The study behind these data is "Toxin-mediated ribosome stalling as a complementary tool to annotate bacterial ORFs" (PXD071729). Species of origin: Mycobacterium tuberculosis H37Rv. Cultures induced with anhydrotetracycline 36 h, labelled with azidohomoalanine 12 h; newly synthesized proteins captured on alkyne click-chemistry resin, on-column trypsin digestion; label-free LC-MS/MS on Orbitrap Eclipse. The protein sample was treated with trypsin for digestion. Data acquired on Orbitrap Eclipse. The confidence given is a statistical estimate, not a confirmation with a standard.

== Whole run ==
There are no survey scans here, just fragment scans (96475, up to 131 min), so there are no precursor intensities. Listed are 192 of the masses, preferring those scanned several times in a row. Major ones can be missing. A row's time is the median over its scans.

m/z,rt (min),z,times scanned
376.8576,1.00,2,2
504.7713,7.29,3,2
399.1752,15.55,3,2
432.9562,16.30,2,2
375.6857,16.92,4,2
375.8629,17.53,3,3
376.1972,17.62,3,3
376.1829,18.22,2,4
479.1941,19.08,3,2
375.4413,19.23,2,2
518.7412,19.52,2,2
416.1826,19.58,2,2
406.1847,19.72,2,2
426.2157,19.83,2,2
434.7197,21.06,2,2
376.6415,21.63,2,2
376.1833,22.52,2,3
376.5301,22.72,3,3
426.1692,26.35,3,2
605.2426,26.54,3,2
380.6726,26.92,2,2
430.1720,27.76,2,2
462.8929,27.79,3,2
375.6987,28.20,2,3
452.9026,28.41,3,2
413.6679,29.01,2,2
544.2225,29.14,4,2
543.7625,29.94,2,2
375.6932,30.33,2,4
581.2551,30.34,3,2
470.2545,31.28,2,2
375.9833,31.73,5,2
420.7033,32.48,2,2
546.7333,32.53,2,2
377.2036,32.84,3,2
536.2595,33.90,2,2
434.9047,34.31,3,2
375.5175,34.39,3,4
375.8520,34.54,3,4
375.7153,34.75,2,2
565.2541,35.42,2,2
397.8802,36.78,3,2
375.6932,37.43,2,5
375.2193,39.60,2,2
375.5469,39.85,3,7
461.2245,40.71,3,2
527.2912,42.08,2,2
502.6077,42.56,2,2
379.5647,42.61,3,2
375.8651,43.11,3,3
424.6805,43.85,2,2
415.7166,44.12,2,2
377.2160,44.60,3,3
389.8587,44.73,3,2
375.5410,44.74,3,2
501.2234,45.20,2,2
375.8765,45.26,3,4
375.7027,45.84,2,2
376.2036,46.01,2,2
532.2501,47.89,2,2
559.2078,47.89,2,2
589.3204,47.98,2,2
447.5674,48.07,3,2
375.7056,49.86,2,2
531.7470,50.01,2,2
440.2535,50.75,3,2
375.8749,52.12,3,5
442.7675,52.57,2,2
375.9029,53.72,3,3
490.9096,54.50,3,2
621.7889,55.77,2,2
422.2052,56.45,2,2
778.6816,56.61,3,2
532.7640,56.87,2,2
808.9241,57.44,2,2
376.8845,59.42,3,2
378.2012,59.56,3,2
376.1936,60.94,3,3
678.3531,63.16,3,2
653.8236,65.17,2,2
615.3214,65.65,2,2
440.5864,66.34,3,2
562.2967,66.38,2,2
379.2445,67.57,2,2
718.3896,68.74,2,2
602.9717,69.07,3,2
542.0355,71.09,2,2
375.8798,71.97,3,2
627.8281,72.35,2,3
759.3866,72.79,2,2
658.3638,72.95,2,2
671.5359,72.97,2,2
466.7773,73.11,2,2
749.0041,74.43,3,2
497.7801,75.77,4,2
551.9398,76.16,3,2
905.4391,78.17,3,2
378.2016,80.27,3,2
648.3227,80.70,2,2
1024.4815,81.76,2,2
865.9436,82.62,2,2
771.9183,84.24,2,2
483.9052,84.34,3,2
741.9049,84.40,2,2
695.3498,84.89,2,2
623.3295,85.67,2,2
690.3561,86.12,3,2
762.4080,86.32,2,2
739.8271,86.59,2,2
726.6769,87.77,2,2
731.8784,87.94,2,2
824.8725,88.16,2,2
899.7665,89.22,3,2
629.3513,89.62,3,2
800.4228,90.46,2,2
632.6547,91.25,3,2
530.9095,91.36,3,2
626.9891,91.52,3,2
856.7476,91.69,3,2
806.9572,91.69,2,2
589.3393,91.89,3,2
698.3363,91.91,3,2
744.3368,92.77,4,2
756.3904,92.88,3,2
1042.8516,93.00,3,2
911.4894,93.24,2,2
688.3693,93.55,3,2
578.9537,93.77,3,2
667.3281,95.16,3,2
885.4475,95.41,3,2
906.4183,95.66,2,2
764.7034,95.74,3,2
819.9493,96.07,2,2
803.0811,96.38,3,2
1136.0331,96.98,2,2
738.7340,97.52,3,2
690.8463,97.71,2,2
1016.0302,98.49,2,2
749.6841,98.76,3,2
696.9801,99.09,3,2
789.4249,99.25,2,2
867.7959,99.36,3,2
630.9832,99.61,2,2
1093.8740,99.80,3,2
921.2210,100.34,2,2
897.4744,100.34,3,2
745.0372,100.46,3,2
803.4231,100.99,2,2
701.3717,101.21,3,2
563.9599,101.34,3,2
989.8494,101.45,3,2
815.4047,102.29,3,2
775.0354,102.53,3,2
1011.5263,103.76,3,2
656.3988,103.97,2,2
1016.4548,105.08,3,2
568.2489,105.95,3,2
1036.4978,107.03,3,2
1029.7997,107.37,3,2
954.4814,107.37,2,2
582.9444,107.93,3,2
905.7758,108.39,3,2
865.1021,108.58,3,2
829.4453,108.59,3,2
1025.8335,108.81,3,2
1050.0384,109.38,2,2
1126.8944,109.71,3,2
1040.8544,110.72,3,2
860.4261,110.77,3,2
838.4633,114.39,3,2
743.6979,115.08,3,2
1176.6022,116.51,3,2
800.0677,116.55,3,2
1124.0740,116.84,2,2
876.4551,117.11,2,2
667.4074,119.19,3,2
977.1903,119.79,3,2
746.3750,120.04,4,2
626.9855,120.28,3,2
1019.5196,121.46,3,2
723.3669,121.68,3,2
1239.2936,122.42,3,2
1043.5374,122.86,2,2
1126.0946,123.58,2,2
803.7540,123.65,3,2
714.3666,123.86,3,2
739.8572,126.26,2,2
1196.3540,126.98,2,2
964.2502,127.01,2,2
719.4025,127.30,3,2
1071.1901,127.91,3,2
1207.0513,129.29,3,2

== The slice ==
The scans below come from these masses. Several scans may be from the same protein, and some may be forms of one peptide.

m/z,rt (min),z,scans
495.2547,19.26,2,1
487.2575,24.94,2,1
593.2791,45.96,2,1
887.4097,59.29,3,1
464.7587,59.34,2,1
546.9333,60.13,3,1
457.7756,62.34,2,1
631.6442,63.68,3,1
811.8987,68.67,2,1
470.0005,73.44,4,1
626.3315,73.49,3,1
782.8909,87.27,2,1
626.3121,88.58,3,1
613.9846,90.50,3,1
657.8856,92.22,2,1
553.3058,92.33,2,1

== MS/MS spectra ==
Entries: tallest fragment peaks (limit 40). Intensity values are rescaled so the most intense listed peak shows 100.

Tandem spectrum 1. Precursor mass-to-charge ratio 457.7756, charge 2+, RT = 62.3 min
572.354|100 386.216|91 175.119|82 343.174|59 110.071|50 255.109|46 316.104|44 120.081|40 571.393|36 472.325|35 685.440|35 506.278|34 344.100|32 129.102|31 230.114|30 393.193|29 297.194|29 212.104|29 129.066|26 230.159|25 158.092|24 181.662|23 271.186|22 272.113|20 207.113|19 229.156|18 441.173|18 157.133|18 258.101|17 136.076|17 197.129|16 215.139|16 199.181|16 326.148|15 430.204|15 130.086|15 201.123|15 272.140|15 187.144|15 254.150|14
Matches: {"AGTLLGGGIR": 0.90}
From: Probable zinc-type alcohol dehydrogenase (E subunit) AdhE1 (adhE1, L7N6B3)
Interpreted peaks: 175.119 is y1, 572.354 is y6, 685.440 is y7, 129.066 is b2, 230.114 is b3, 158.092 is y1-NH3, 212.104 is b3-H2O

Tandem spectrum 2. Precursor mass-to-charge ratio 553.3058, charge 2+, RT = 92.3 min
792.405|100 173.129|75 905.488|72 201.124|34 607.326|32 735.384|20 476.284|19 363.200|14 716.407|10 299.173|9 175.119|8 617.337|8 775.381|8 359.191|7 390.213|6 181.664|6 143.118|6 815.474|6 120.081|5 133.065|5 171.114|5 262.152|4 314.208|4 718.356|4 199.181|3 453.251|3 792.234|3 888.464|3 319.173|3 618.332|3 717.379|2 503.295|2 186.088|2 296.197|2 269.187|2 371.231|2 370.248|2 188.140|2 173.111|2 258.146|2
Matches: {"SLLGQMLTSR": 0.99}
From: Chaperone protein DnaJ 2 (dnaJ2, P9WNV7)
Interpreted peaks: 175.119 is y1, 262.152 is y2, 363.200 is y3, 476.284 is y4, 607.326 is y5, 735.384 is y6, 792.405 is y7, 905.488 is y8, 453.251 is y8^2, 201.124 is b2, 314.208 is b3, 371.231 is b4, 717.379 is y6-H2O, 718.356 is y6-NH3, 359.191 is y6-H2O^2, 775.381 is y7-NH3, 888.464 is y8-NH3, 296.197 is b3-H2O, 173.129 is a2, 143.118 is int. LG-CO, 171.114 is int. LG, 186.088 is int. GQ, 299.173 is int. LGQ

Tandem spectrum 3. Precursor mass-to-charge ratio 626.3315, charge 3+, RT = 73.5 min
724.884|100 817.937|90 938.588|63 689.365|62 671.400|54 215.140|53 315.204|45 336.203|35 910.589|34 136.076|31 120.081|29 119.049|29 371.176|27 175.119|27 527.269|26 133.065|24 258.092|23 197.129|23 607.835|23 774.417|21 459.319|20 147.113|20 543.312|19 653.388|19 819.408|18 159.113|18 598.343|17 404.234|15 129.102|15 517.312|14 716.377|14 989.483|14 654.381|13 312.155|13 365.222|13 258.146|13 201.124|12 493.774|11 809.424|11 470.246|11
Matches: {"EISVAYEVLSDPDKRR": 0.99}
From: Chaperone protein DnaJ 2 (dnaJ2, P9WNV7)
Interpreted peaks: 175.119 is y1, 459.319 is y3, 671.400 is y5, 336.203 is y5^2, 493.774 is y8^2, 543.312 is y9^2, 607.835 is y10^2, 689.365 is y11^2, 724.884 is y12^2, 774.417 is y13^2, 817.937 is y14^2, 653.388 is y5-H2O, 654.381 is y5-NH3, 716.377 is y12-NH3^2, 809.424 is y14-NH3^2, 312.155 is b3-H2O, 215.140 is a2, 201.124 is int. IS, 258.146 is int. SVA, 136.076 is imm Y

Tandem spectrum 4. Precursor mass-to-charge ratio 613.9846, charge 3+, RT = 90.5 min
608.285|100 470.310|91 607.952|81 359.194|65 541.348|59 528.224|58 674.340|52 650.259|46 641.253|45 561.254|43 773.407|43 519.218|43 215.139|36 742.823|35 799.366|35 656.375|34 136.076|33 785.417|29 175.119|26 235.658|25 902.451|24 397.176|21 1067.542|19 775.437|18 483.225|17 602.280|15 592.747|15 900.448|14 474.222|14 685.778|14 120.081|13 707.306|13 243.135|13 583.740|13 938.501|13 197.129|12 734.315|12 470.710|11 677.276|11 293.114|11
Matches: {"FKEISVAYEVLSDPDK": 0.90}
From: Chaperone protein DnaJ 2 (dnaJ2, P9WNV7)
Interpreted peaks: 359.194 is y3, 474.222 is y4, 561.254 is y5, 674.340 is y6, 773.407 is y7, 902.451 is y8, 775.437 is b7, 938.501 is b8, 1067.542 is b9, 120.081 is imm F, 136.076 is imm Y

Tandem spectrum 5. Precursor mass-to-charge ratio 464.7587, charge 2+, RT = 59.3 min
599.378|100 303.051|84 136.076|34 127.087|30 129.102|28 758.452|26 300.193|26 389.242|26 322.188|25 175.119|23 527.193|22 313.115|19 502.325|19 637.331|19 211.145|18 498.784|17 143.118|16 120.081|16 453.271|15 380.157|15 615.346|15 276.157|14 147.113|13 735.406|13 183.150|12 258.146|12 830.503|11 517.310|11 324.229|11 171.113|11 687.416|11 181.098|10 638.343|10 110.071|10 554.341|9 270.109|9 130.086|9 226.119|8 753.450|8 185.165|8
Matches: {"PGSGAGIIEK": 0.99}
From: Mercuric reductase/transcriptional regulator, fusion (MT0817, Q8VKD9)
Interpreted peaks: 147.113 is y1, 276.157 is y2, 389.242 is y3, 502.325 is y4, 687.416 is y7, 129.102 is y1-H2O, 130.086 is y1-NH3, 258.146 is y2-H2O, 127.087 is a2

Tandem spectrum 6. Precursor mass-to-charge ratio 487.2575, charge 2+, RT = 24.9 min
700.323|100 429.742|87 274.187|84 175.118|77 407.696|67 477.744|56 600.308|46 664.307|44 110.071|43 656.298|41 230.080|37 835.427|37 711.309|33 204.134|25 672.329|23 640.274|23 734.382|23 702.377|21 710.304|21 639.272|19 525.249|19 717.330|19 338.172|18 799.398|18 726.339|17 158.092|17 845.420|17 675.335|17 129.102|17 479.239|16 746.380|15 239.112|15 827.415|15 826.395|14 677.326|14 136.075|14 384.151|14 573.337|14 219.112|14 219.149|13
Matches: {"DREVAEVR": 0.99}
From: Chaperone protein DnaJ 2 (dnaJ2, P9WNV7)
Interpreted peaks: 175.118 is y1, 274.187 is y2, 573.337 is y5, 702.377 is y6, 429.742 is y7^2, 700.323 is b6, 799.398 is b7, 158.092 is y1-NH3, 384.151 is b3-NH3, 672.329 is a6

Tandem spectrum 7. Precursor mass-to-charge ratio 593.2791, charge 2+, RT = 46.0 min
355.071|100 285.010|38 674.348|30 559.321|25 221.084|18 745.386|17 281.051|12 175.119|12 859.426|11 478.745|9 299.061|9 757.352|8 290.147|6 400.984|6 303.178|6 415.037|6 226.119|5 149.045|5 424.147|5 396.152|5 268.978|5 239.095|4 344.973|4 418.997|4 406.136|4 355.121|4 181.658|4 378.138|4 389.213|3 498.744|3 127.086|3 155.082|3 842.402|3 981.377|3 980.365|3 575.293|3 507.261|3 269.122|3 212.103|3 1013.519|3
Matches: {"GDGPNADGLVDR": 0.99}
From: Uncharacterized protein Rv0007 (Rv0007, P9WMA7)
Interpreted peaks: 175.119 is y1, 290.147 is y2, 389.213 is y3, 559.321 is y5, 674.348 is y6, 745.386 is y7, 859.426 is y8, 478.745 is y9^2, 1013.519 is y10, 507.261 is y10^2, 842.402 is y8-NH3, 498.744 is y10-NH3^2, 424.147 is b5-NH3

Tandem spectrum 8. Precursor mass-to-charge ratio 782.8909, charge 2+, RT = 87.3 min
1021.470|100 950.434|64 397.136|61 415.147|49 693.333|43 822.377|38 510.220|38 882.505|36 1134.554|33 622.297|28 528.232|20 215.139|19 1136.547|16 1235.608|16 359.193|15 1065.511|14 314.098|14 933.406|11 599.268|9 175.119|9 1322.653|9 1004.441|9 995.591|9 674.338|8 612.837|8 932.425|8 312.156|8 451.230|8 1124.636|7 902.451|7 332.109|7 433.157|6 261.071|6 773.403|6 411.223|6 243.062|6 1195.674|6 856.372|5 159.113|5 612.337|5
Against scan 4, the neutral mass is about 275.16 Da lighter. Recurring here: that scan's y3, y6, y7 and y8.
Matches: {"EISVAYEVLSDPDK": 0.99}
From: Chaperone protein DnaJ 2 (dnaJ2, P9WNV7)
Interpreted peaks: 359.193 is y3, 674.338 is y6, 773.403 is y7, 902.451 is y8, 1065.511 is y9, 1136.547 is y10, 1235.608 is y11, 1322.653 is y12, 312.156 is b3-H2O, 411.223 is b4-H2O, 215.139 is a2

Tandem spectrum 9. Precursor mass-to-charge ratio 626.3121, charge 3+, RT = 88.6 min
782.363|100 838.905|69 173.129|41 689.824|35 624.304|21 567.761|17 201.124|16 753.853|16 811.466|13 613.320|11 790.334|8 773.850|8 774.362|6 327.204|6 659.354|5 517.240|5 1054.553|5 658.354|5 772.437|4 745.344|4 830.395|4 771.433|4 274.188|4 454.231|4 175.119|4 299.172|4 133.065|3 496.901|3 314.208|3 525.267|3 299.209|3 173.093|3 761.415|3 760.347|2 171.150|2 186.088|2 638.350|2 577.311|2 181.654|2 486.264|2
Against scan 2, this peptide measures about 771.32 Da heavier. Shared peaks include that scan's b2, b3 and y1. Moved by the same mass, divided by the ion's charge: that scan's y8^2 to 838.905 (y14^2 here).
Matches: {"SLLGQMLTSRPC(cam)PTC(cam)R": 0.99}
From: Chaperone protein DnaJ 2 (dnaJ2, P9WNV7)
Interpreted peaks: 175.119 is y1, 790.334 is y6, 517.240 is y8^2, 567.761 is y9^2, 624.304 is y10^2, 689.824 is y11^2, 753.853 is y12^2, 782.363 is y13^2, 838.905 is y14^2, 201.124 is b2, 314.208 is b3, 745.344 is y12-NH3^2, 773.850 is y13-NH3^2, 830.395 is y14-NH3^2, 173.129 is a2, 186.088 is int. GQ, 299.172 is int. LGQ

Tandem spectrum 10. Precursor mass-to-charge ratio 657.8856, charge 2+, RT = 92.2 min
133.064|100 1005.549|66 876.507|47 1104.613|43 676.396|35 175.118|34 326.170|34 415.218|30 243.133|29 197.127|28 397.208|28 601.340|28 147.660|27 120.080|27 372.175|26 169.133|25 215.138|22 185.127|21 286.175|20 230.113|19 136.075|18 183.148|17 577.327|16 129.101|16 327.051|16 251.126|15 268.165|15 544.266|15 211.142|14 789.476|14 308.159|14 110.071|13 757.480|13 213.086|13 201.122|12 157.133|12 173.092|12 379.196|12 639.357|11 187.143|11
Matches: {"LPVESLVTSTIR": 0.99}
From: Probable zinc-type alcohol dehydrogenase (E subunit) AdhE1 (adhE1, L7N6B3)
Interpreted peaks: 175.118 is y1, 577.327 is y5, 676.396 is y6, 789.476 is y7, 876.507 is y8, 1005.549 is y9, 1104.613 is y10, 601.340 is y11^2, 211.142 is b2, 639.357 is b6, 183.148 is a2, 308.159 is int. PVE-H2O, 326.170 is int. PVE

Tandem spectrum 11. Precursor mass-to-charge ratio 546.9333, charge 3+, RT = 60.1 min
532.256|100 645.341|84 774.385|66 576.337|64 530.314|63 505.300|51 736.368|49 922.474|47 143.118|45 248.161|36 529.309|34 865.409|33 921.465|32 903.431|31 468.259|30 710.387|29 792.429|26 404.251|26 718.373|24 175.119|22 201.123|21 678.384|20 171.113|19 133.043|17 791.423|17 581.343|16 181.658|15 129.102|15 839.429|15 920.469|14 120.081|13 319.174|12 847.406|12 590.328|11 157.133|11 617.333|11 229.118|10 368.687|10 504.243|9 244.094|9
Matches: {"M(ox)RLDLEEC(cam)ATGVTK": 0.99}
From: Chaperone protein DnaJ 2 (dnaJ2, P9WNV7)
Interpreted peaks: 248.161 is y2, 404.251 is y4, 505.300 is y5, 576.337 is y6, 736.368 is y7, 368.687 is y7^2, 865.409 is y8, 532.256 is b4, 645.341 is b5, 774.385 is b6, 903.431 is b7, 129.102 is y1-H2O, 847.406 is y8-H2O, 468.259 is b4-CH4SO, 581.343 is b5-CH4SO, 710.387 is b6-CH4SO, 839.429 is b7-CH4SO, 201.123 is int. VT, 229.118 is int. LD, 133.043 is imm C(cam)

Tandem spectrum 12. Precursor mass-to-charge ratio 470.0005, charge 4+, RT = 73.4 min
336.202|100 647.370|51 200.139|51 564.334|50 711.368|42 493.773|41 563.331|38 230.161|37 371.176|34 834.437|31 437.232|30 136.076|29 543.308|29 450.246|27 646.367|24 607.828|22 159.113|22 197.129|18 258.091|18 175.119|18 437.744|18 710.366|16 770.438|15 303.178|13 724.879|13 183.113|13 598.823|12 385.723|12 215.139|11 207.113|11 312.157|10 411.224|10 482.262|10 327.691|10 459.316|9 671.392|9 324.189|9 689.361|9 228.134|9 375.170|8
The same neutral mass as scan 3, in a different charge state and at about the same time. Shared peaks include scan 3's y3, y5, y5^2, y8^2, y9^2, y10^2, y11^2 and y12^2.
Matches: {"EISVAYEVLSDPDKRR": 0.99}
From: Chaperone protein DnaJ 2 (dnaJ2, P9WNV7)
Interpreted peaks: 175.119 is y1, 459.316 is y3, 230.161 is y3^2, 671.392 is y5, 336.202 is y5^2, 437.232 is y7^2, 493.773 is y8^2, 543.308 is y9^2, 607.828 is y10^2, 689.361 is y11^2, 724.879 is y12^2, 327.691 is y5-NH3^2, 598.823 is y10-H2O^2, 312.157 is b3-H2O, 411.224 is b4-H2O, 482.262 is b5-H2O, 215.139 is a2, 136.076 is imm Y
Probably mixed in: NLM(ox)LFAGR/2 at m/z 469.25, with 228.134 is b2, 303.178 is y3, 375.170 is b3, 450.246 is y4, 563.331 is y5, 710.366 is y6

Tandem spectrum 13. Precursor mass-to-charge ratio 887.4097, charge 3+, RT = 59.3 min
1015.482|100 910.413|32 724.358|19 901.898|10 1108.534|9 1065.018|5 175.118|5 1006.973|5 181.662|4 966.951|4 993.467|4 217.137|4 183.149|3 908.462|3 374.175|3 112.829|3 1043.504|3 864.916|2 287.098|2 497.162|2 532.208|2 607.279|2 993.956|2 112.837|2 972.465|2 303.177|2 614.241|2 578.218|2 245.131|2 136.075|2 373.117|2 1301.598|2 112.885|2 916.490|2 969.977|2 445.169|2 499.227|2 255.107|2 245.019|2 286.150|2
Matches: {"GTNGDSVPIPC(cam)DTC(cam)GGRGEVQTVQR": 0.90}
From: Chaperone protein DnaJ 2 (dnaJ2, P9WNV7)
Interpreted peaks: 175.118 is y1, 303.177 is y2, 916.490 is y8, 724.358 is y13^2, 910.413 is y16^2, 966.951 is y17^2, 1015.482 is y18^2, 1065.018 is y19^2, 1108.534 is y20^2, 445.169 is b5, 286.150 is y2-NH3, 901.898 is y16-NH3^2, 1006.973 is y18-NH3^2, 255.107 is b3-H2O, 614.241 is b7-NH3, 287.098 is int. NGD, 373.117 is int. PC(cam)D

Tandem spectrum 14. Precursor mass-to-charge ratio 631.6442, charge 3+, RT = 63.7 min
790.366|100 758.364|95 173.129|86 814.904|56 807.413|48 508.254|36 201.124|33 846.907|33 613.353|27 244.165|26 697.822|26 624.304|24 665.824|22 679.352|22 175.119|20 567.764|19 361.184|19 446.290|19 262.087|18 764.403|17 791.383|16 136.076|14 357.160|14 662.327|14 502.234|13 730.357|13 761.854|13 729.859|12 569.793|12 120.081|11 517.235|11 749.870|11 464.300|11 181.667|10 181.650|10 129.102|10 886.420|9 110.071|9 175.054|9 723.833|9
Relative to scan 9, this peptide measures about 16.00 Da heavier. Shared peaks include scan 9's b2, y1, y8^2, y9^2 and y10^2. Moved by the same mass, divided by the ion's charge: scan 9's y11^2 to 697.822, y12^2 to 761.854, y13^2 to 790.366, y14^2 to 846.907.
Matches: {"SLLGQM(ox)LTSRPC(cam)PTC(cam)R": 0.99}
From: Chaperone protein DnaJ 2 (dnaJ2, P9WNV7)
Interpreted peaks: 175.119 is y1, 517.235 is y8^2, 567.764 is y9^2, 624.304 is y10^2, 697.822 is y11^2, 761.854 is y12^2, 790.366 is y13^2, 846.907 is y14^2, 201.124 is b2, 665.824 is y11-CH4SO^2, 758.364 is y13-CH4SO^2, 814.904 is y14-CH4SO^2, 173.129 is a2

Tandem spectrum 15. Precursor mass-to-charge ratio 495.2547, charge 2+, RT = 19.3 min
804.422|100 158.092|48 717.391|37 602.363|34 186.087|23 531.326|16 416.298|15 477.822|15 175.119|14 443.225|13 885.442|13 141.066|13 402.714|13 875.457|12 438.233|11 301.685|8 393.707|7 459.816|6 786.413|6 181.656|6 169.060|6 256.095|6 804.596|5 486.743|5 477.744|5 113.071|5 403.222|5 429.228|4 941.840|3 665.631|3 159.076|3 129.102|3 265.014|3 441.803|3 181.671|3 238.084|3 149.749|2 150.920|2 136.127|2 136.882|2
Matches: {"NASDADIKR": 0.99}
From: Chaperone protein DnaJ 2 (dnaJ2, P9WNV7)
Interpreted peaks: 175.119 is y1, 416.298 is y3, 531.326 is y4, 602.363 is y5, 301.685 is y5^2, 717.391 is y6, 804.422 is y7, 402.714 is y7^2, 875.457 is y8, 438.233 is y8^2, 186.087 is b2, 786.413 is y7-H2O, 393.707 is y7-H2O^2, 429.228 is y8-H2O^2, 169.060 is b2-NH3, 256.095 is b3-NH3, 158.092 is a2, 486.743 is p-NH3^2, 141.066 is int. AS-H2O, 159.076 is int. AS

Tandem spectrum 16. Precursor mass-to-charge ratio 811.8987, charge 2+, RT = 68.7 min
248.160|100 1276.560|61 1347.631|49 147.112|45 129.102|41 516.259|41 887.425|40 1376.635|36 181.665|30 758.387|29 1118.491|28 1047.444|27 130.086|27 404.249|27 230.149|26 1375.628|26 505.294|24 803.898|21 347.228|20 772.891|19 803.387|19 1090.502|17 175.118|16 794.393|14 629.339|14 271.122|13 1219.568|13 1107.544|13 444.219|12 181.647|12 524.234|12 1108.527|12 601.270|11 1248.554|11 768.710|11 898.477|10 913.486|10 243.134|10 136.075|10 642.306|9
Relative to scan 11, the neutral mass is about 16.00 Da lighter. Recurring here: that scan's y2, y4 and y5. Moved by the same mass: that scan's b4 to 516.259, b5 to 629.339, b6 to 758.387, b7 to 887.425.
Matches: {"MRLDLEEC(cam)ATGVTK": 0.99}
From: Chaperone protein DnaJ 2 (dnaJ2, P9WNV7)
Interpreted peaks: 147.112 is y1, 248.160 is y2, 347.228 is y3, 404.249 is y4, 505.294 is y5, 1107.544 is y10, 516.259 is b4, 629.339 is b5, 758.387 is b6, 887.425 is b7, 444.219 is b7^2, 1047.444 is b8, 524.234 is b8^2, 1118.491 is b9, 1276.560 is b11, 1375.628 is b12, 129.102 is y1-H2O, 130.086 is y1-NH3, 230.149 is y2-H2O, 1090.502 is y10-NH3, 271.122 is b2-NH3, 601.270 is b10-H2O^2, 1347.631 is a12, 803.387 is p-NH3^2, 243.134 is int. LE, 1376.635 is b12 M+1

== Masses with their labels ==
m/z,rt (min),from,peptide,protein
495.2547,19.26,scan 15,NASDADIKR,dnaJ2
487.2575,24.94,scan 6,DREVAEVR,dnaJ2
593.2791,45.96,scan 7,GDGPNADGLVDR,Rv0007
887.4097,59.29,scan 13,GTNGDSVPIPC(cam)DTC(cam)GGRGEVQTVQR,dnaJ2
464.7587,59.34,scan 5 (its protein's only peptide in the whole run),PGSGAGIIEK,"Mercuric reductase/transcriptional regulator, fusion (Q8VKD9) (rests on one peptide)"
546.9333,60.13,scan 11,M(ox)RLDLEEC(cam)ATGVTK,dnaJ2
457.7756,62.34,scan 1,AGTLLGGGIR,adhE1
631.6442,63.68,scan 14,SLLGQM(ox)LTSRPC(cam)PTC(cam)R,dnaJ2
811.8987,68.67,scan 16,MRLDLEEC(cam)ATGVTK,dnaJ2
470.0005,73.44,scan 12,EISVAYEVLSDPDKRR,dnaJ2
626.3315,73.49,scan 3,EISVAYEVLSDPDKRR,dnaJ2
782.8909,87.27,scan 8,EISVAYEVLSDPDK,dnaJ2
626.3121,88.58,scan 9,SLLGQMLTSRPC(cam)PTC(cam)R,dnaJ2
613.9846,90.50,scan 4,FKEISVAYEVLSDPDK,dnaJ2
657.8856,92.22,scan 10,LPVESLVTSTIR,adhE1
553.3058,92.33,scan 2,SLLGQMLTSR,dnaJ2

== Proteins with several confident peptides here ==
- Scans 1 and 10: 2 peptides of Probable zinc-type alcohol dehydrogenase (E subunit) AdhE1 (adhE1, L7N6B3). These scans cover residues 134-143 and 345-356 of its 383 residues.
- Scans 2, 3, 4, 6, 8, 9, 11, 12, 13, 14, 15 and 16: 9 peptides of Chaperone protein DnaJ 2 (dnaJ2, P9WNV7). These scans cover residues 14-22, 45-62, 122-135, 152-192 and 355-362 of its 382 residues.